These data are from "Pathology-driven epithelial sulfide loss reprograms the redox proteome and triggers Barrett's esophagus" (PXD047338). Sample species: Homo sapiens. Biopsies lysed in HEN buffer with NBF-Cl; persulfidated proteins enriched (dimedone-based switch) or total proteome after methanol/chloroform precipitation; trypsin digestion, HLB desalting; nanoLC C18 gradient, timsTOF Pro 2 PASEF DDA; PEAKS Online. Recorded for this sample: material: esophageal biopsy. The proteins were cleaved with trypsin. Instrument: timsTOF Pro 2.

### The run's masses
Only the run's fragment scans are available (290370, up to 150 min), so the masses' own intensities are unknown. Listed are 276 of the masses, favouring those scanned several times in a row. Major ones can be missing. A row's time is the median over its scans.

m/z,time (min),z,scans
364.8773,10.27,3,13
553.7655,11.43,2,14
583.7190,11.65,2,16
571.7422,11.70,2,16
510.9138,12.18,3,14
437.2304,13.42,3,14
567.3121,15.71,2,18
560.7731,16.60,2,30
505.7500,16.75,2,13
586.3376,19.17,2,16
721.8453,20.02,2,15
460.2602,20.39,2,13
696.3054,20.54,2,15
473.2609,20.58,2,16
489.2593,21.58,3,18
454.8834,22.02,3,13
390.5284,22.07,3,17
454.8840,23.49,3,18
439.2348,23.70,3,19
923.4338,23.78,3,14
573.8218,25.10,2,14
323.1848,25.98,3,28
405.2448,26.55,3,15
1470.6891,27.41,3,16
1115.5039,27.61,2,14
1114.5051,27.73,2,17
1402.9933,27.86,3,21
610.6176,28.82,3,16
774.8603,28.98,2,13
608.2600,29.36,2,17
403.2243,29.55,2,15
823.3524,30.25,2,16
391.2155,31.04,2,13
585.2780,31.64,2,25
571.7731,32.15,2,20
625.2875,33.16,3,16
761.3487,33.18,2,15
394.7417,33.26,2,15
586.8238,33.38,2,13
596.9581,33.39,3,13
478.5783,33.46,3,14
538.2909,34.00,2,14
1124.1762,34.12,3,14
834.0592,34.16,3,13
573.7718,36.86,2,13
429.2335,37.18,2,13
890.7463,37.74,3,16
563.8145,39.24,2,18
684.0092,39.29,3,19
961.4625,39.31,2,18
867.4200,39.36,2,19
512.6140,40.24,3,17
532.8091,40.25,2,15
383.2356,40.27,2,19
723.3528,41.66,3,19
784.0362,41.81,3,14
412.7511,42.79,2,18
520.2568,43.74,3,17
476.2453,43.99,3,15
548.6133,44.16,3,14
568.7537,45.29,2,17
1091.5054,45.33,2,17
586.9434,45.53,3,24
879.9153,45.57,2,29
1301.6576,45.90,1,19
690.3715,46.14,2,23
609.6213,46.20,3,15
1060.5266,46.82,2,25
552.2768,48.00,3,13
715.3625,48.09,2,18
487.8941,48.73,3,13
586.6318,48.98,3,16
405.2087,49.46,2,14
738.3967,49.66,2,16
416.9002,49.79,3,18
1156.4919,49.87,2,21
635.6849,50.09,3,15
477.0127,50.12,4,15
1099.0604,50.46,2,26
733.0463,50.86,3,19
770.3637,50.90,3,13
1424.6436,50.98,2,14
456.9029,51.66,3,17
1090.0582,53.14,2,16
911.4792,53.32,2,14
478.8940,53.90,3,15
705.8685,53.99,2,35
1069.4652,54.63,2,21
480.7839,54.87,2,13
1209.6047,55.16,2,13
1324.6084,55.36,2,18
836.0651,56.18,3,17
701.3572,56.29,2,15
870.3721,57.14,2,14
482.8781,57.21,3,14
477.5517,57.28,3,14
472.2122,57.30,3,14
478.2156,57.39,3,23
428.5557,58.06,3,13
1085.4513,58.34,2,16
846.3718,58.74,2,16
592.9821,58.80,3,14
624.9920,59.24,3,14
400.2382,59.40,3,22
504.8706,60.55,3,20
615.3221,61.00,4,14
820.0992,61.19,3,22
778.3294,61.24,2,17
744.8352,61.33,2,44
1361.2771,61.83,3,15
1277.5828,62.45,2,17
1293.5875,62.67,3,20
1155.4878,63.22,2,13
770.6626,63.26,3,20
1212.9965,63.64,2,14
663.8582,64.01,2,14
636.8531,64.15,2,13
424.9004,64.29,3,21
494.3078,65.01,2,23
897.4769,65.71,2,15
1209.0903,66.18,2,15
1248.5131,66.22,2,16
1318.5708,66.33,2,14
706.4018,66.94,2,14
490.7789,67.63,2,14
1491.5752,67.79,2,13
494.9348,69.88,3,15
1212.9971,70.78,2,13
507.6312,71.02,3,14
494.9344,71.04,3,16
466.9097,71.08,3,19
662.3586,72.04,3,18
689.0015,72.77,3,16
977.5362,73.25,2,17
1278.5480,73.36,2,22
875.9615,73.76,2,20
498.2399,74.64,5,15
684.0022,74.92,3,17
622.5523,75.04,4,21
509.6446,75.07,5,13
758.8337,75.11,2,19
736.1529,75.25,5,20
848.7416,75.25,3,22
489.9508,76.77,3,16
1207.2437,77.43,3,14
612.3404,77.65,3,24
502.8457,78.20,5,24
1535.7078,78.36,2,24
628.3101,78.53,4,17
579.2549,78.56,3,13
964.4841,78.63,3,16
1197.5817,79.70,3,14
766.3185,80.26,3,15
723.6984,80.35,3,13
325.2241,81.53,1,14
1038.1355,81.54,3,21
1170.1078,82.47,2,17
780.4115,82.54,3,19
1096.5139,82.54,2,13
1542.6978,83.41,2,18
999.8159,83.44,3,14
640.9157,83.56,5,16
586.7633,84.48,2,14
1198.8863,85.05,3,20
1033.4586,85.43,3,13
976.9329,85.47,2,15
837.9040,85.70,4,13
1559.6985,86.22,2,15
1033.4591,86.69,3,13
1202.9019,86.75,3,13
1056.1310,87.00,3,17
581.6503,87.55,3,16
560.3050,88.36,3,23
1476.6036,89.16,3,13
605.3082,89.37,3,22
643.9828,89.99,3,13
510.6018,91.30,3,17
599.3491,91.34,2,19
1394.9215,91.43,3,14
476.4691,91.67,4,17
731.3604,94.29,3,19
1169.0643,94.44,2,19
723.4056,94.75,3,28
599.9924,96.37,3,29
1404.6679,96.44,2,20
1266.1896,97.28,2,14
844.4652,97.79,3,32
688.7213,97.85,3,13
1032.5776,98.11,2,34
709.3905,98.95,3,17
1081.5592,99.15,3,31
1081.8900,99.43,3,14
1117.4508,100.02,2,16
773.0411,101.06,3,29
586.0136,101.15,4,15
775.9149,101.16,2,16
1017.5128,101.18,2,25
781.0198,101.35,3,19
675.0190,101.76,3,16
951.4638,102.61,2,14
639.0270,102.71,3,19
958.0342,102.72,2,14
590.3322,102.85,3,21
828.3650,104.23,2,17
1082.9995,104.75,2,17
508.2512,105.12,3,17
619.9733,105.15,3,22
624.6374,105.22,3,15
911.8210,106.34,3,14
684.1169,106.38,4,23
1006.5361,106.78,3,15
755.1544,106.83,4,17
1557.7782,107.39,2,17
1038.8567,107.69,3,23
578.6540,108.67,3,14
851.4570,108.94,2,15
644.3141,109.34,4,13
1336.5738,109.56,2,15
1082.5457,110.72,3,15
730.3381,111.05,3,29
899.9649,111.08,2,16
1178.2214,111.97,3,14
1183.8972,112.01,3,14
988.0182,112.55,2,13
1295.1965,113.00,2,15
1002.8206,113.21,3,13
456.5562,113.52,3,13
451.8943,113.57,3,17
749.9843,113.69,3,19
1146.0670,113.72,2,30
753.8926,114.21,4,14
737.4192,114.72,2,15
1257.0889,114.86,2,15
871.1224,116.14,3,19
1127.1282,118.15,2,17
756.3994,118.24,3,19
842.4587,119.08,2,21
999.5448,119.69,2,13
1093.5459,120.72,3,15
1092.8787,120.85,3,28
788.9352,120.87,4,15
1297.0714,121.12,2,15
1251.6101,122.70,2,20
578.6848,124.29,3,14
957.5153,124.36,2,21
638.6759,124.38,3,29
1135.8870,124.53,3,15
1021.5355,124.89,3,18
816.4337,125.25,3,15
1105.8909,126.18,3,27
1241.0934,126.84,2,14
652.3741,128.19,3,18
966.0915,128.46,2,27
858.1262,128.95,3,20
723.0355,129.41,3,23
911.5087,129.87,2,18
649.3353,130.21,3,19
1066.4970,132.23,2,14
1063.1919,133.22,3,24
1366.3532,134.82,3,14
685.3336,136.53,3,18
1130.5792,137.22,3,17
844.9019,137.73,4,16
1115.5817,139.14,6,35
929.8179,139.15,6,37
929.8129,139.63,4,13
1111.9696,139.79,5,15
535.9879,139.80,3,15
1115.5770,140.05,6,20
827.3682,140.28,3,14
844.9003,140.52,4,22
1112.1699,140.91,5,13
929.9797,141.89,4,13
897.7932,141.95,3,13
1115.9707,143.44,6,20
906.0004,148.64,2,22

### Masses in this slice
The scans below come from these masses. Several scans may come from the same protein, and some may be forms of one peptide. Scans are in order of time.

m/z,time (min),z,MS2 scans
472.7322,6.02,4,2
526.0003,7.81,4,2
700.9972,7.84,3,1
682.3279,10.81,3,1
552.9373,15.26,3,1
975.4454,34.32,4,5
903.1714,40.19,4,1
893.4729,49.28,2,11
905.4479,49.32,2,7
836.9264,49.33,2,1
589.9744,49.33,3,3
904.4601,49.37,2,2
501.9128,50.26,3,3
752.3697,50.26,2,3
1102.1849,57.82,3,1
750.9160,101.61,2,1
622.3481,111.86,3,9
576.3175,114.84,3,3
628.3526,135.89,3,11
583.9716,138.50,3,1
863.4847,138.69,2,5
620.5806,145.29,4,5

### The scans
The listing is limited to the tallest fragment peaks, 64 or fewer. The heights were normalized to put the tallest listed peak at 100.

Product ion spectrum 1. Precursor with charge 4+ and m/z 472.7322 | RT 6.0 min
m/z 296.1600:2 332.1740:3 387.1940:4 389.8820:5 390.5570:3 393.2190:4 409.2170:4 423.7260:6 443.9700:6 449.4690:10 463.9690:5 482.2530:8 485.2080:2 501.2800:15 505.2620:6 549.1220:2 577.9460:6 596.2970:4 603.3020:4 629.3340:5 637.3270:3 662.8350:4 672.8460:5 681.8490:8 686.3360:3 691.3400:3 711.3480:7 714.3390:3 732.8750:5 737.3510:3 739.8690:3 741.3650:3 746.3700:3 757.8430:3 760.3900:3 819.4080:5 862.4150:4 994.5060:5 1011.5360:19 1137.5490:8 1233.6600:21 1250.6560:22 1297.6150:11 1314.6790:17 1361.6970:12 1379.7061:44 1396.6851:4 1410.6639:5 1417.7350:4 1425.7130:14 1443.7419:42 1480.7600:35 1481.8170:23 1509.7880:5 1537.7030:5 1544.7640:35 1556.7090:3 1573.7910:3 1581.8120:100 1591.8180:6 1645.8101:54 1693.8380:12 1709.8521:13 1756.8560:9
Labelled peaks: 501.28 (y4+), 629.33 (y5+ +Q), 393.22 (y6++ +R), 1011.54 (y8+ +PE), 389.88 (y9+++ +R), 1314.68 (y10+ +M(ox)), 1544.76 (y12+ +TE), 1645.81 (y13+ +T), 387.19 (y3-NH3+), 994.51 (y8-NH3+), 1425.71 (y11-H2O+), 1480.76 (y12-CH4SO+), 1581.81 (y13-CH4SO+), 1756.86 (y14-NH3+)
Possible peptides:
#1 NQTTEM(ox)RPERQPQTR | high, 99%

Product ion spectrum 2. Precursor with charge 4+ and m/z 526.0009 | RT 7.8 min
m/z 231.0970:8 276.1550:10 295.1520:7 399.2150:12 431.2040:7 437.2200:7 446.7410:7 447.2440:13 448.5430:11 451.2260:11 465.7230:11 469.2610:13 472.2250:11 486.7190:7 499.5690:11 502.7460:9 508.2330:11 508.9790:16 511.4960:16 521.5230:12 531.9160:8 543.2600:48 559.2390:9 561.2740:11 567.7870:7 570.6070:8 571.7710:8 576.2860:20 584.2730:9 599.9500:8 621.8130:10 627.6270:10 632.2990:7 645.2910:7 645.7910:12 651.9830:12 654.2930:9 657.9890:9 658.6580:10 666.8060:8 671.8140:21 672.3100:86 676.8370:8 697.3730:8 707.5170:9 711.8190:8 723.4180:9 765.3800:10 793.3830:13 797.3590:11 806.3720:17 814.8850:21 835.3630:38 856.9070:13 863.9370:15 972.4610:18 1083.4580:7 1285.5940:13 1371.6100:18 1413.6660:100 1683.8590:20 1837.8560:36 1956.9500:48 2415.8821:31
Labelled peaks: 399.22 (y3+ +SHR), 543.26 (y5+ +GS), 672.31 (y6+ +E), 835.36 (y7+ +Y), 486.72 (y8++ +H), 1285.59 (y11+ +KGQ), 671.81 (y12++ +G), 1413.67 (y13+ +A), 863.94 (y16++ +VGR(cit)), 576.29 (y16+++), 1956.95 (y18+ +TE), 295.15 (y2-NH3+), 654.29 (y6-H2O+), 1083.46 (y9-NH3+), 1837.86 (y17-H2O+), 231.10 (int(TE))
Possible peptides:
#1 SGTEVGR(cit)AGKGQHYEGSSHR | low, 60%
#2 SGTEVGRAGKGQHYEGSSHR as its M+1 isotope | very low, 15%
#3 SGTEVGRAGKGQ(deam)HYEGSSHR | very low, 5%

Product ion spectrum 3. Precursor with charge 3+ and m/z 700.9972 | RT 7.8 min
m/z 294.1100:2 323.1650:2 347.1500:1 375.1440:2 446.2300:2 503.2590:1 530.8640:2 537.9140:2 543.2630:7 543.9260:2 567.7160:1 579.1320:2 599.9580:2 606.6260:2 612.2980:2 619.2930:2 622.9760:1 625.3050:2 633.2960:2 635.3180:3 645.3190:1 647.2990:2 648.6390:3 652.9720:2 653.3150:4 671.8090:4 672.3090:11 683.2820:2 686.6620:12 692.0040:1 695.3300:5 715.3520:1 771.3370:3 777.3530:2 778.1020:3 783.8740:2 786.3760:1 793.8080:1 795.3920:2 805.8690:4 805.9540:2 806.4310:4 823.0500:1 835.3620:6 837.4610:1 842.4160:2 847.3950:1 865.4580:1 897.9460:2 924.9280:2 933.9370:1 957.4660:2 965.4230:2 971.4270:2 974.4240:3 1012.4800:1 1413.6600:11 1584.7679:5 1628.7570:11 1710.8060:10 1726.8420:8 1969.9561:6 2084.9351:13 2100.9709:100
Labelled peaks: 543.26 (y5+), 672.31 (y6+ +E), 835.36 (y7+ +Y), 671.81 (y12++), 1413.66 (y13+ +A), 1726.84 (y16+ +VGR(cit)), 619.29 (y17+++ +E), 375.14 (b4+), 715.35 (b14++), 777.35 (y14-NH3++), 805.87 (y15-NH3++), 625.31 (b13-NH3++), 695.33 (precursor-NH3+++), 2100.97 (precursor+)
Possible peptides:
#1 SGTEVGR(cit)AGKGQHYEGSSHR | very low, 25%
#2 SGTEVGRAGKGQ(deam)HYEGSSHR | very low, 5%

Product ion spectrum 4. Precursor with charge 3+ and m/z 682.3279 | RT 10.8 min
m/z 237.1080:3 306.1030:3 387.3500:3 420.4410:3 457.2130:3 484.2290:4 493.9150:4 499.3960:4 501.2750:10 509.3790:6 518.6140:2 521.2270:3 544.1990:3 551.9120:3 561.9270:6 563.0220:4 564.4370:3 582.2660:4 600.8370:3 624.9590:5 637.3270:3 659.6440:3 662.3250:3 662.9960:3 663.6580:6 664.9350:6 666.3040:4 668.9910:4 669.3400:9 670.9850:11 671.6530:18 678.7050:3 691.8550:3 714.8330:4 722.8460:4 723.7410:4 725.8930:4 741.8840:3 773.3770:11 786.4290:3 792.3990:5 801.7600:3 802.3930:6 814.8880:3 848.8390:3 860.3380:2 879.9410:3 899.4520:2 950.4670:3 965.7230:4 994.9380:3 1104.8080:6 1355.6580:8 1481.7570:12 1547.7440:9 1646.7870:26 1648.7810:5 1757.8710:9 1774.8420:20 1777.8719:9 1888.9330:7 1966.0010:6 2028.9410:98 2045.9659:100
Labelled peaks: 501.28 (y4+), 786.43 (y6+ +RQ(deam)), 722.85 (y11++), 773.38 (y12++ +T), 1646.79 (y13+ +T), 1774.84 (y14+ +Q), 814.89 (y13-H2O++)
Possible peptides:
#1 RNQTTEM(ox)RPERQ(deam)PQTR | low, 50%

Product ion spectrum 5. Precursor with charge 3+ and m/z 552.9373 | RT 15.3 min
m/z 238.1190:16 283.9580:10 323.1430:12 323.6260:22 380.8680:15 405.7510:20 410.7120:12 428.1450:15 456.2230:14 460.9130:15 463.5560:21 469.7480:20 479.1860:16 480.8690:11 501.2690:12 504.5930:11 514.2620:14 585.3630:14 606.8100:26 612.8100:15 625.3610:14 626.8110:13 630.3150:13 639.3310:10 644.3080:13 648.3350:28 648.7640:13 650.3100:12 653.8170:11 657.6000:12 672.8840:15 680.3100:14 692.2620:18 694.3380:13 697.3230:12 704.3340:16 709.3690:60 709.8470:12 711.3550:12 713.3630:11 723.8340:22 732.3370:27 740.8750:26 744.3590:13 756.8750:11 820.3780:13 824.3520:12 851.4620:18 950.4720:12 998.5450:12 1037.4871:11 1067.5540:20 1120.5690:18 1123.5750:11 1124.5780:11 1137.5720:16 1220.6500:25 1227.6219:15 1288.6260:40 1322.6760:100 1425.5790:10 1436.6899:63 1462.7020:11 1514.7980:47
Labelled peaks: 820.38 (y9+), 456.22 (b4+), 709.37 (b7+ +PGV), 469.75 (b9++ +QT), 1123.58 (b11+ +QG), 1322.68 (b13+ +QA), 740.88 (b15++ +TG), 410.71 (b8-NH3++), 1462.70 (b15-H2O+), 1124.58 (b11+ M+1)
Possible peptides:
#1 GQNRPGVQTQGQATGSA | medium, 65%

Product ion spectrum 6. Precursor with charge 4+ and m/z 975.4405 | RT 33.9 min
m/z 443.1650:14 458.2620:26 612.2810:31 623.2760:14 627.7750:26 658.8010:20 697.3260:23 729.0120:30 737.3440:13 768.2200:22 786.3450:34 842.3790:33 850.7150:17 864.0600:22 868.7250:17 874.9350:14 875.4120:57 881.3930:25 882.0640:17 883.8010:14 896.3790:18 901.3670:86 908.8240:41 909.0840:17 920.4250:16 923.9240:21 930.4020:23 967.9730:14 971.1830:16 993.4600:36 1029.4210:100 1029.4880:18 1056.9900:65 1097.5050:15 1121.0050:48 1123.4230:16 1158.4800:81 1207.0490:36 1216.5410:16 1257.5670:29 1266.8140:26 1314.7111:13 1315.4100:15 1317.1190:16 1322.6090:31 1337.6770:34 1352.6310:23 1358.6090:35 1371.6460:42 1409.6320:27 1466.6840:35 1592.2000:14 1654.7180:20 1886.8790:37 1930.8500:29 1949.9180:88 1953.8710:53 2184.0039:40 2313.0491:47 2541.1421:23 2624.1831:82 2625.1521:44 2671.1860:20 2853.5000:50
Labelled peaks: none
Possible peptides: unidentified

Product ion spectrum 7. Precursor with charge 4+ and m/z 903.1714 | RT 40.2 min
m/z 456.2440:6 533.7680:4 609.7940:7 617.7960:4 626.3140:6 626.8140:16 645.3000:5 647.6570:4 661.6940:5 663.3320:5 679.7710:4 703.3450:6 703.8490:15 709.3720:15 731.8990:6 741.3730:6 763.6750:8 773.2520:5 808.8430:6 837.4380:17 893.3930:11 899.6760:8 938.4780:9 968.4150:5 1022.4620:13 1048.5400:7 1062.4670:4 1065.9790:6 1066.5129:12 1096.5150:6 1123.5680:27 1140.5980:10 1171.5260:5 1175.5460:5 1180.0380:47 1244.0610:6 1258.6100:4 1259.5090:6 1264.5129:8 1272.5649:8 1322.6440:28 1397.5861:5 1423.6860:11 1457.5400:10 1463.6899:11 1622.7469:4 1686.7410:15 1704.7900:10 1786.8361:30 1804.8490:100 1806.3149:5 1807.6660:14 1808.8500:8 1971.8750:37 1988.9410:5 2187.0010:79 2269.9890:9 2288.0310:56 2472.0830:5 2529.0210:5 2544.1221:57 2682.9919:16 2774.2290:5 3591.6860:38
Labelled peaks: none
Possible peptides: unknown

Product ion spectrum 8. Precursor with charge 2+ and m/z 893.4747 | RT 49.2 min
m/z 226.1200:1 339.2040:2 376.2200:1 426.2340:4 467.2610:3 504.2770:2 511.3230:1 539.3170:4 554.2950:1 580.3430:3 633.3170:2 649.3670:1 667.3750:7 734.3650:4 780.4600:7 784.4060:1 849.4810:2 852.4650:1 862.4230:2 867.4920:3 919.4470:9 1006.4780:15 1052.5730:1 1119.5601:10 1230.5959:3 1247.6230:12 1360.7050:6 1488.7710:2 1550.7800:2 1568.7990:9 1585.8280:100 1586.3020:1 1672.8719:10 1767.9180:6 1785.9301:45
Labelled peaks: 376.22 (y3+ +TQK), 504.28 (y4+ +Q), 633.32 (y5+ +E), 734.37 (y6+ +T), 862.42 (y7+ +Q), 919.45 (y8+ +G), 1006.48 (y9+ +S), 1119.56 (y10+ +L), 1247.62 (y11+ +Q), 1360.71 (y12+ +I), 1488.77 (y13+ +Q), 1585.83 (y14+ +P), 426.23 (b4+), 539.32 (b5+ +I), 667.38 (b6+ +Q), 780.46 (b7+ +L), 867.49 (b8+ +S), 1052.57 (b10+ +GQ), 1230.60 (y11-NH3+), 1568.80 (y14-NH3+), 784.41 (y14-H2O++), 649.37 (b6-H2O+), 849.48 (b8-H2O+), 511.32 (a5+), 1785.93 (precursor+), 226.12 (int(PQ)), 339.20 (int(PQI)), 467.26 (int(PQIQ)), 580.34 (int(PQIQL))
Possible peptides:
#1 ISPQIQLSGQTEQTQK | high, 99%

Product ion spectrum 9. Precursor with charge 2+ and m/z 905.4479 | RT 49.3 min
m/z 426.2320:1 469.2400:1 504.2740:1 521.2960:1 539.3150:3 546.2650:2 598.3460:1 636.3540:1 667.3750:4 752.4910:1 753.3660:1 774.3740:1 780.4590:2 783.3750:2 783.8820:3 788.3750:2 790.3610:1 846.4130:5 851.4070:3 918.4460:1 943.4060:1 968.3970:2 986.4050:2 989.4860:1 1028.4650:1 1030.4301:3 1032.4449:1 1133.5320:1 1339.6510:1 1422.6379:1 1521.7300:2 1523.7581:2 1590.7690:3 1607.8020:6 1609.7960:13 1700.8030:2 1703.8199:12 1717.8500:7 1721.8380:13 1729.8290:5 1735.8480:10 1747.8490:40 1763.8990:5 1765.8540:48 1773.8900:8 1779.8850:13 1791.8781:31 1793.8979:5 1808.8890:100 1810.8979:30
Labelled peaks: 504.27 (y4+), 943.41 (y8+), 1030.43 (y9+ +S), 426.23 (b4+), 539.32 (b5+ +I), 667.38 (b6+ +Q), 780.46 (b7+ +L)
Possible peptides:
#1 ISPQIQLSGQTEQTQK with an aluminium ion in place of three protons (+23.958 Da) (unlocalised) | low, 40%

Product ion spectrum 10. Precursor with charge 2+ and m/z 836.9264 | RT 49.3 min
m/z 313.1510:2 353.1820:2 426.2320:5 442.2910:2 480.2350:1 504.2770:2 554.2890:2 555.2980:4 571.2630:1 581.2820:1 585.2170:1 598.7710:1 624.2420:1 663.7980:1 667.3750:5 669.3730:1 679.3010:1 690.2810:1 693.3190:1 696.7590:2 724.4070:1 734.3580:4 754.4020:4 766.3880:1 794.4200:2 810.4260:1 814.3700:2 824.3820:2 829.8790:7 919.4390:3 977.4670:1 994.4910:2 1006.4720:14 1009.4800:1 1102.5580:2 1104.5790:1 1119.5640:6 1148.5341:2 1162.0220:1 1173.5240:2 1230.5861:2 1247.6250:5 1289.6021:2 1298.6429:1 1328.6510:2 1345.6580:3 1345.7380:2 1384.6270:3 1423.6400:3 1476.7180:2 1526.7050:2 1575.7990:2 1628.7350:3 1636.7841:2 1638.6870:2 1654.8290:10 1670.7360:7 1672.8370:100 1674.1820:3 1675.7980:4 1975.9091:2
Compared with scan 8, the neutral mass is about 113.10 Da lighter. Shared peaks include that scan's y4+, y6+, y8+, y9+, y10+ and y11+. Moved by the same mass: scan 8's b6+ to 554.29 (b5+ here), b7+ to 667.38 (b6+ here), b8+ to 754.40 (b7+ here).
Labelled peaks: 504.28 (y4+), 734.36 (y6+ +TE), 919.44 (y8+ +GQ), 1006.47 (y9+ +S), 1119.56 (y10+ +L), 1247.63 (y11+ +Q), 313.15 (b3+ +SPQ), 426.23 (b4+ +I), 554.29 (b5+ +Q), 667.38 (b6+ +L), 754.40 (b7+ +S), 1526.71 (b14+), 1230.59 (y11-NH3+), 1672.84 (precursor+)
Possible peptides:
#1 SPQIQLSGQTEQTQK | high, 99%

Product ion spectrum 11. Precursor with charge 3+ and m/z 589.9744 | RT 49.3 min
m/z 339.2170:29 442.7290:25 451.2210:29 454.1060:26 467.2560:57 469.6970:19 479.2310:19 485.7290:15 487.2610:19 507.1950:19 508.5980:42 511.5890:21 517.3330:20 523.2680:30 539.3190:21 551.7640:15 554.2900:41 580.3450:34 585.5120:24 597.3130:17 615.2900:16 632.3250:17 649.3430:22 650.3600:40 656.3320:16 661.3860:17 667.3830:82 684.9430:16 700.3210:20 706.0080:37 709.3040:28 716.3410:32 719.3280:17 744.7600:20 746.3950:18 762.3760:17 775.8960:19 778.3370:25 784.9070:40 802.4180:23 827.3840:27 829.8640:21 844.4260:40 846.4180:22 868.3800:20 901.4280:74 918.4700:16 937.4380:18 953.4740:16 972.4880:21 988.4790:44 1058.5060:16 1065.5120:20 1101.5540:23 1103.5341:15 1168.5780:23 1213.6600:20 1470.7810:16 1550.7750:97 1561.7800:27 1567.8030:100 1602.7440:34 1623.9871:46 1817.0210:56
Labelled peaks: 844.43 (y7+), 901.43 (y8+ +G), 451.22 (y8++), 988.48 (y9+ +S), 1101.55 (y10+ +L), 1470.78 (y13+ +QIQ), 1567.80 (y14+ +P), 539.32 (b5+), 667.38 (b6+ +Q), 827.38 (y7-NH3+), 485.73 (y9-H2O++), 1550.78 (y14-NH3+), 775.90 (y14-NH3++), 650.36 (b6-NH3+), 580.35 (int(PQIQL))
Possible peptides:
#1 ISPQIQLSGQT(-h2o)EQTQK | very low, 20%
#2 ISPQIQLSGQTE(-h2o)QTQK | very low, 10%
#3 ISPQIQLSGQTEQT(-h2o)QK | very low, 5%

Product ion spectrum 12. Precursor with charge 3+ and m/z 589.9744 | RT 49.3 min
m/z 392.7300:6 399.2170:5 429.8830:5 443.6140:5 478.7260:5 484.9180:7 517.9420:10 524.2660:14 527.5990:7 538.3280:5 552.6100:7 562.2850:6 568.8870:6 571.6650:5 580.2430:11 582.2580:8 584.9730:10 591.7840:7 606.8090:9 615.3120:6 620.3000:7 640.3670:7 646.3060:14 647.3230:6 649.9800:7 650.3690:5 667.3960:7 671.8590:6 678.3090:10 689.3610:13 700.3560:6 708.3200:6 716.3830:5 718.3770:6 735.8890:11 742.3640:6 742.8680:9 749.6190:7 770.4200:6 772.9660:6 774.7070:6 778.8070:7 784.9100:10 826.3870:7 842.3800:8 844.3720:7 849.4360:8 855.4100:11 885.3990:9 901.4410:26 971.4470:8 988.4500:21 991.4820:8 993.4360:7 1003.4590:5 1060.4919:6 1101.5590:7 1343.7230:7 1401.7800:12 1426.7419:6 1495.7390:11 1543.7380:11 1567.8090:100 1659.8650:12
Labelled peaks: 615.31 (y5+), 901.44 (y8+ +GQT), 1101.56 (y10+ +LS), 671.86 (y12++ +IQ), 735.89 (y13++ +Q), 1567.81 (y14+ +P), 971.45 (y9-NH3+)
Possible peptides:
#1 ISPQIQLSGQTEQT(-h2o)QK | very low, 25%
#2 ISPQIQLSGQTE(-h2o)QTQK | very low, 10%

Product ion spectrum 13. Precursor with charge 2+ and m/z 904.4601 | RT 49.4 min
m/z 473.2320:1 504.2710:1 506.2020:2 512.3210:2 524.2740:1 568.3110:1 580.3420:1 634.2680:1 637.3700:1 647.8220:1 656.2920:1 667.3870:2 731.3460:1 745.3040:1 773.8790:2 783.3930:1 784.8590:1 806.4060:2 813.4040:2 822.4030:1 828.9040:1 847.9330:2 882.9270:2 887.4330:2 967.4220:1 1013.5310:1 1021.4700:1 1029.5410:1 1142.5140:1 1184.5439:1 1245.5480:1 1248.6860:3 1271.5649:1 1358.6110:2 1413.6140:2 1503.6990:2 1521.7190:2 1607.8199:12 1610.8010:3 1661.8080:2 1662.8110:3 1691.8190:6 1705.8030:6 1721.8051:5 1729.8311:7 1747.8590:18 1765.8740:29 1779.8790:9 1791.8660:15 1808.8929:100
Labelled peaks: 1607.82 (y14+), 847.93 (y15++ +S), 667.39 (b6+), 1661.81 (b15+), 1662.81 (b15+ M+1)
Possible peptides:
#1 ISPQIQLSGQTEQTQK with a sodium ion in place of a proton (+21.982 Da) (unlocalised) | low, 40%

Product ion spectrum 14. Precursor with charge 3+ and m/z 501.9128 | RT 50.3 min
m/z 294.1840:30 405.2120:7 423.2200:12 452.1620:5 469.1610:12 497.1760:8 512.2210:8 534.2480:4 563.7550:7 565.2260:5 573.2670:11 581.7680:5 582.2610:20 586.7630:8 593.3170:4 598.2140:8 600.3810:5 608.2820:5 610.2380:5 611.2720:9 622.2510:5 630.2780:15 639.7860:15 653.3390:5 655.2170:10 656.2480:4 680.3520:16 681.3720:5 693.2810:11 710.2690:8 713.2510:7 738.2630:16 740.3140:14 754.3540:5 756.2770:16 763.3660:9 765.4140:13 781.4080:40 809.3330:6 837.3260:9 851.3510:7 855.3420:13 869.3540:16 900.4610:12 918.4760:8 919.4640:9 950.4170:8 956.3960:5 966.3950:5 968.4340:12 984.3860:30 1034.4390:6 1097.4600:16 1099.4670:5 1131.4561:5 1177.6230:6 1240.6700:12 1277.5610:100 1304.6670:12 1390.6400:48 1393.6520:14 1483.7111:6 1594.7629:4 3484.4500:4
Labelled peaks: 294.18 (y2+ +FK), 423.22 (y3+ +E), 680.35 (y6+ +GTV), 781.41 (y7+ +T), 918.48 (y8+ +H), 581.77 (y10++ +ED), 1277.56 (y11+ +D), 1390.64 (y12+ +L), 405.21 (y3-H2O+), 900.46 (y8-H2O+), 573.27 (y10-NH3++), 630.28 (y11-H2O++)
Possible peptides:
#1 LLDEDHTGTVEFK | high, 99%

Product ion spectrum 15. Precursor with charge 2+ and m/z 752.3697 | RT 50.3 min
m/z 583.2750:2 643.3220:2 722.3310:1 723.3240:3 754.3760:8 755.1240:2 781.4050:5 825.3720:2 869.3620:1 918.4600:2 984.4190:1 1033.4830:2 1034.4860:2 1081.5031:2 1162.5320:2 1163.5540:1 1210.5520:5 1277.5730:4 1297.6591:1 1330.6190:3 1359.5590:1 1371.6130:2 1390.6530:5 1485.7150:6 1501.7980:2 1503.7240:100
The same neutral mass as scan 14, in a different charge state and at about the same time. Recurring here: that scan's y7+, y8+, y11+ and y12+.
Labelled peaks: 781.41 (y7+), 918.46 (y8+ +H), 1033.48 (y9+ +D), 1162.53 (y10+ +E), 1277.57 (y11+ +D), 1390.65 (y12+ +L), 723.32 (b6+), 1081.50 (b10+), 1210.55 (b11+ +E), 1503.72 (precursor+), 1034.49 (y9+ M+1)
Possible peptides:
#1 LLDEDHTGTVEFK | high, 99%

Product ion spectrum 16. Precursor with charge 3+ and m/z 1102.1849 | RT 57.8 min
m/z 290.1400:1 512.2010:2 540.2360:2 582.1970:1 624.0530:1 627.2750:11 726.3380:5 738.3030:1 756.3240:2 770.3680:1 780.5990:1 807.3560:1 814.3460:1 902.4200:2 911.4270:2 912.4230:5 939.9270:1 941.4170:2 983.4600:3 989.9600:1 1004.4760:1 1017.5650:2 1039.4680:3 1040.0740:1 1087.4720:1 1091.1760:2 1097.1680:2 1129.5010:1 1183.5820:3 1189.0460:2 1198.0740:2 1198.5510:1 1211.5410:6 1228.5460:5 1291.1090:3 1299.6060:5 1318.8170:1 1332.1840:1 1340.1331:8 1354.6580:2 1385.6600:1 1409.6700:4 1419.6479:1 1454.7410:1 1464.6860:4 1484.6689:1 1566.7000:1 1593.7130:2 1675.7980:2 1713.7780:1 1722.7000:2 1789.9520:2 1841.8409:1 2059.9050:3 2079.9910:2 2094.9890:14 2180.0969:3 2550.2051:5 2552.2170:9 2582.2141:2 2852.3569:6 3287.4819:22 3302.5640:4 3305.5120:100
Labelled peaks: 540.24 (y4+), 627.28 (y5+ +S), 726.34 (y6+ +V), 912.42 (y7+ +W), 983.46 (y8+ +A), 1228.55 (y11+ +TGS), 1299.61 (y12+ +A), 1484.67 (y14+ +GQ), 1713.78 (y16+ +TQ), 1841.84 (y17+ +Q), 2094.99 (y20+ +PGV), 2550.21 (y24+), 512.20 (b5+), 2852.36 (b28+), 1211.54 (y11-NH3+), 1409.67 (y13-H2O+), 1039.47 (y20-NH3++), 738.30 (b7-NH3+), 1675.80 (b16-NH3+), 902.42 (b17-NH3++)
Possible peptides:
#1 (pyro)-QSQQGSRGQNRPGVQTQGQATGSAWVSSYDR | fairly high, 90%

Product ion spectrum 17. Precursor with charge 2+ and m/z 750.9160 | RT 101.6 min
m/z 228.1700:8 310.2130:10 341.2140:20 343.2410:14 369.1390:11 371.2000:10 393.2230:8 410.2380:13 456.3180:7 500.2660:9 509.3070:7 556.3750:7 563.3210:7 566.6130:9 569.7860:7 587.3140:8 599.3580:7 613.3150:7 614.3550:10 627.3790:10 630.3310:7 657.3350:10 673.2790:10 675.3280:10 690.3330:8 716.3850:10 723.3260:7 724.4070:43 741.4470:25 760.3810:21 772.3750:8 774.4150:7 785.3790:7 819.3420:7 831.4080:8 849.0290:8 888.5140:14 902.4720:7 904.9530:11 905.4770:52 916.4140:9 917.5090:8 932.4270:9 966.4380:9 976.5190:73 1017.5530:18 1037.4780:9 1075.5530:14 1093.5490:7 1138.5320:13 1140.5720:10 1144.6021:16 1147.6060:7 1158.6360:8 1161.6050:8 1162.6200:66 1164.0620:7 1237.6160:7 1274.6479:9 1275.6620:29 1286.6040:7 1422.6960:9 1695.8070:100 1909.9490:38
Labelled peaks: 456.32 (y4+), 741.45 (y7+ +ADV), 888.51 (y8+ +F), 1017.55 (y9+ +E), 1274.65 (y11+ +EQ), 613.32 (b5+), 760.38 (b6+ +F), 1140.57 (b10-H2O+)
Possible peptides:
#1 LLEQEFADVIVKP | fairly high, 90%

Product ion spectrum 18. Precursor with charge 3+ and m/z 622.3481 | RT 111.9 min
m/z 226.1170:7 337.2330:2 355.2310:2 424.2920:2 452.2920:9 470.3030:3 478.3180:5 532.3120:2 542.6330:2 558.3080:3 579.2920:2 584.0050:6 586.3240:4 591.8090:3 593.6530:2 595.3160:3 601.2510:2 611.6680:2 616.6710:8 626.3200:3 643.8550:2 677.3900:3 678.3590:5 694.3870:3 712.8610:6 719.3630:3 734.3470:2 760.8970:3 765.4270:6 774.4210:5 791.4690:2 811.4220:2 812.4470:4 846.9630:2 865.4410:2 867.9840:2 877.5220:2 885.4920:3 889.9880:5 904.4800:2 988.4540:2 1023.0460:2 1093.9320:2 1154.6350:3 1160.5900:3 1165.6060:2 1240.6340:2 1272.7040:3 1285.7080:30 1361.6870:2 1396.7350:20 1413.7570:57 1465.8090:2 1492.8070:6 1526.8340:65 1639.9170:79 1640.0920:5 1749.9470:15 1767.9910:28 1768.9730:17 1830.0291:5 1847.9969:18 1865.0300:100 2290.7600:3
Labelled peaks: 678.36 (y5+), 586.32 (y10++), 1285.71 (y11+ +N), 1413.76 (y12+ +Q), 1526.83 (y13+ +L), 1639.92 (y14+ +L), 1767.99 (y15+ +Q), 226.12 (b2+ +PQ), 452.29 (b4+ +LL), 694.39 (b6+ +QN), 904.48 (b8+ +IN(-nh3)), 774.42 (y6-NH3+), 1154.64 (y10-NH3+), 1396.74 (y12-NH3+), 1749.95 (y15-H2O+), 424.29 (a4+), 616.67 (precursor-NH3+++), 1865.03 (precursor+), 355.23 (int(QLL))
Possible peptides:
#1 PQLLQNIN(-nh3)GIIEAFRR | medium, 70%

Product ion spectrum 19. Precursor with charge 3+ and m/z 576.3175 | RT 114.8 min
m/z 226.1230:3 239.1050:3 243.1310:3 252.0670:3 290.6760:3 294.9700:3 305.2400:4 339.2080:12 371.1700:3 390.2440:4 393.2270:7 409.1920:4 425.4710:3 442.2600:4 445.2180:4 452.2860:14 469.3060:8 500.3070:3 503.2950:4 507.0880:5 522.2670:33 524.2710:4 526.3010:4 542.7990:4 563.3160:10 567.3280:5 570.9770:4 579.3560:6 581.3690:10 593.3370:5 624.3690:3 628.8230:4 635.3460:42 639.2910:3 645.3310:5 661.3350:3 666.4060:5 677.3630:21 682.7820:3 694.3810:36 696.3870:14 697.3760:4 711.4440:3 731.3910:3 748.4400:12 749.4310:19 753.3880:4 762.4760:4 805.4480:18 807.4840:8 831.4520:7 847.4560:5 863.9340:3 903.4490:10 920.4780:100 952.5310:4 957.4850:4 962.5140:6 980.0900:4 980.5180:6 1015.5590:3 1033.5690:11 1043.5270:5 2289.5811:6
Labelled peaks: 393.23 (y3+ +AFR), 522.27 (y4+ +E), 635.35 (y5+ +I), 748.44 (y6+ +I), 805.45 (y7+ +G), 920.48 (y8+ +N(deam)), 1033.57 (y9+ +I), 226.12 (b2+ +PQ), 339.21 (b3+ +L), 452.29 (b4+ +L), 694.38 (b6+ +QN), 807.48 (b7+ +I), 903.45 (y8-NH3+), 1015.56 (y9-H2O+), 563.32 (b5-NH3+), 677.36 (b6-NH3+)
Possible peptides:
#1 PQLLQNIN(deam)GIIEAFR | high, 99%

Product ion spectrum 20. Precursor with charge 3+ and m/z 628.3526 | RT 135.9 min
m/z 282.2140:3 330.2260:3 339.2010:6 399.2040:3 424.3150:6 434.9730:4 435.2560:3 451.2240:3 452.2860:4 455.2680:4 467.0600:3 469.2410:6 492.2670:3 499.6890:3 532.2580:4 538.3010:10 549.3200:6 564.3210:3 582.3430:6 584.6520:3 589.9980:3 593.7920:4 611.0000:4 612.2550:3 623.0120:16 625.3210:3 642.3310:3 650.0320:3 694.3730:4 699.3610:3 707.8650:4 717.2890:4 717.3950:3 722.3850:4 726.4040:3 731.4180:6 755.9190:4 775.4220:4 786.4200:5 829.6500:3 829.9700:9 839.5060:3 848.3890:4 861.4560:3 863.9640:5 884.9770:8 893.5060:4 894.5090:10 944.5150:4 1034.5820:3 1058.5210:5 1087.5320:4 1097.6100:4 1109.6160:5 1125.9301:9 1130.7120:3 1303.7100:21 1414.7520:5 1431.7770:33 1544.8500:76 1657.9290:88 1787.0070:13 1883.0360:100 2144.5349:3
Compared with scan 19, the neutral mass is about 156.11 Da heavier. Shared peaks include that scan's b3+ and b4+. Moved by the same mass: that scan's y3+ to 549.32 (y4+ here).
Labelled peaks: 549.32 (y4+), 538.30 (y9++), 1303.71 (y11+ +N(deam)I), 1431.78 (y12+ +Q), 1544.85 (y13+ +L), 1657.93 (y14+ +L), 893.51 (y15++ +Q), 339.20 (b3+ +PQL), 452.29 (b4+ +L), 944.52 (y8-NH3+), 1414.75 (y12-NH3+), 707.87 (y12-NH3++), 884.98 (y15-NH3++), 435.26 (b4-NH3+), 1883.04 (precursor+)
Possible peptides:
#1 PQLLQN(deam)INGIIEAFRR | medium, 65%
#2 PQLLQNIN(deam)GIIEAFRR | very low, 20%

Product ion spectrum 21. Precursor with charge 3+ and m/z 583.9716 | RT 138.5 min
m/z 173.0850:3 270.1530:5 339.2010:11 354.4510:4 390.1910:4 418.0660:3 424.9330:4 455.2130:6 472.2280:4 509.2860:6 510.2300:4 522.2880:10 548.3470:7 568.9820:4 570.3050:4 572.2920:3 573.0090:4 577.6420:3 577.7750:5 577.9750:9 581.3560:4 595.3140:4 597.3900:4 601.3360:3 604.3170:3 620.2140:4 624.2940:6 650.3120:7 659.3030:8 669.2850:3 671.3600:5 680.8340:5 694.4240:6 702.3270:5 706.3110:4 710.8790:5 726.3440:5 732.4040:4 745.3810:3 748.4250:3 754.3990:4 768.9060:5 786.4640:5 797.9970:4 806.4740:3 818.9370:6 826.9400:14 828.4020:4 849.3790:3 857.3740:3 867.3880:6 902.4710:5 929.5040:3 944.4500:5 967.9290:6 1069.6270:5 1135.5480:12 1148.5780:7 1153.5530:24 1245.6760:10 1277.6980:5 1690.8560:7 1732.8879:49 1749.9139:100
Labelled peaks: none
Possible peptides: no peptide assigned

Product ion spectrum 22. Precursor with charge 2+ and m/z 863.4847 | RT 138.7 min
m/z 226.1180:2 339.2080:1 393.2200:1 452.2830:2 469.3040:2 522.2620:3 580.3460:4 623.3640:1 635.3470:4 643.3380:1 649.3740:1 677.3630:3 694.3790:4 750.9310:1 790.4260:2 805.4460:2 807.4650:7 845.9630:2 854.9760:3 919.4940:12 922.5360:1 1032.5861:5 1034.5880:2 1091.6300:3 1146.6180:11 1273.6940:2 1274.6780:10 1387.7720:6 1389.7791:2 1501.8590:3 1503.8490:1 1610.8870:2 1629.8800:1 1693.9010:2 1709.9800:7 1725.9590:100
Against scan 19, the neutral mass is about 0.98 Da lighter. Shared peaks include scan 19's b3+, b4+, b6+, b7+, y3+, y4+, y5+ and y7+. Shifted by that mass: that scan's y8+ to 919.49, y9+ to 1032.59.
Labelled peaks: 393.22 (y3+ +AFR), 522.26 (y4+ +E), 635.35 (y5+ +I), 805.45 (y7+ +GI), 919.49 (y8+ +N), 1032.59 (y9+ +I), 1146.62 (y10+ +N), 1274.68 (y11+ +Q), 1387.77 (y12+ +L), 750.93 (y13++ +L), 226.12 (b2+ +PQ), 339.21 (b3+ +L), 452.28 (b4+ +L), 580.35 (b5+ +Q), 694.38 (b6+ +N), 807.47 (b7+ +I), 1091.63 (b10+ +NGI), 1610.89 (y14-H2O+), 677.36 (b6-NH3+), 790.43 (b7-NH3+), 854.98 (precursor-NH3++), 1725.96 (precursor+)
Possible peptides:
#1 PQLLQNINGIIEAFR | high, 99%

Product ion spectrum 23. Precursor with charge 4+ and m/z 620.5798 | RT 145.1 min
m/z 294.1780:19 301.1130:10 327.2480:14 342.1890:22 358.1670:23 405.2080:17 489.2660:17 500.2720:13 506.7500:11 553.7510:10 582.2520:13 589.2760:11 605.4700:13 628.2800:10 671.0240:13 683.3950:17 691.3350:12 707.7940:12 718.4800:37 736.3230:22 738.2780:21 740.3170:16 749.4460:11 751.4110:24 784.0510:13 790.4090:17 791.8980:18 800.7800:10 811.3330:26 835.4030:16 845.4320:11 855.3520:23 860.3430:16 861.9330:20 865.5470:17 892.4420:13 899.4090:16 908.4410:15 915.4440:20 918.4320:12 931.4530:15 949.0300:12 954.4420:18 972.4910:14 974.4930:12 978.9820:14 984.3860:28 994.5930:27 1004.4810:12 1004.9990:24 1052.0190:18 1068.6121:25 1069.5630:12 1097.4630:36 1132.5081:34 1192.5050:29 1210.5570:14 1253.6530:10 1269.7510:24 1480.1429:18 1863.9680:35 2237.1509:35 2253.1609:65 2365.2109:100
Relative to scan 14, this peptide measures about 975.57 Da heavier. The peaks in common include scan 14's y2+. Shifted by that mass, divided by the ion's charge: that scan's y10++ to 1069.56 (y18++ here), y11+ to 2253.16 (y19+ here).
Labelled peaks: 294.18 (y2+ +FK), 718.48 (y6+), 865.55 (y7+ +F), 994.59 (y8+ +E), 1269.75 (y10+ +FK), 749.45 (y12++ +VE), 1069.56 (y18++), 2253.16 (y19+ +D), 1210.56 (b11+), 978.98 (b17-NH3++)
Possible peptides:
#1 LLDEDHTGTVEFKEFLVLVFK | fairly high, 90%

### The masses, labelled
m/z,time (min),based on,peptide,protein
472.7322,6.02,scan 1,NQTTEM(ox)RPERQPQTR,CRNN
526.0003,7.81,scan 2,SGTEVGR(cit)AGKGQHYEGSSHR (modification uncertain),CRNN
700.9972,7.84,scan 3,SGTEVGR(cit)AGKGQHYEGSSHR (only a guess),"CRNN, if the peptide is right"
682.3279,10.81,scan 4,RNQTTEM(ox)RPERQ(deam)PQTR (uncertain),"CRNN, if the peptide is right"
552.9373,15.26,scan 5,GQNRPGVQTQGQATGSA (uncertain),"CRNN, if the peptide is right"
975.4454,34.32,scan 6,unknown,-
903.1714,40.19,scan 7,unknown,-
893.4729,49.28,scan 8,ISPQIQLSGQTEQTQK,CRNN
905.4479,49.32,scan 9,"ISPQIQLSGQTEQTQK plus an aluminium ion in place of three protons (+23.958 Da), site not determined (only a guess)","CRNN, if the peptide is right"
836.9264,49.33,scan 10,SPQIQLSGQTEQTQK,CRNN
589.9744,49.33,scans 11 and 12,ISPQIQLSGQTEQT(-h2o)QK (only a guess),"CRNN, if the peptide is right"
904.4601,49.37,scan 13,ISPQIQLSGQTEQTQK + a sodium ion in place of a proton (+21.982 Da) (site open) (only a guess),"CRNN, if the peptide is right"
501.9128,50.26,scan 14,LLDEDHTGTVEFK,CRNN
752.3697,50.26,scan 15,LLDEDHTGTVEFK,CRNN
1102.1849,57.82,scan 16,(pyro)-QSQQGSRGQNRPGVQTQGQATGSAWVSSYDR,CRNN
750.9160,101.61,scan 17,LLEQEFADVIVKP,CRNN
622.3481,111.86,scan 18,PQLLQNIN(-nh3)GIIEAFRR (uncertain),"CRNN, if the peptide is right"
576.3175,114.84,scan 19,PQLLQNIN(deam)GIIEAFR,CRNN
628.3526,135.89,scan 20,PQLLQN(deam)INGIIEAFRR (site uncertain),CRNN
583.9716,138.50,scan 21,unknown,-
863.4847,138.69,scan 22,PQLLQNINGIIEAFR,CRNN
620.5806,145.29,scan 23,LLDEDHTGTVEFKEFLVLVFK,CRNN

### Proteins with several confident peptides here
- Scans 1, 2, 8, 10, 14, 15, 16, 17, 19, 20, 22 and 23: 10 peptides of Cornulin (CRNN, Q9UBG3). These scans cover residues 2-17, 36-48, 60-80, 119-169, 179-194 and 201-215 of its 495 residues. Scans 3, 4, 5, 9, 11, 12, 13 and 18 may belong here too.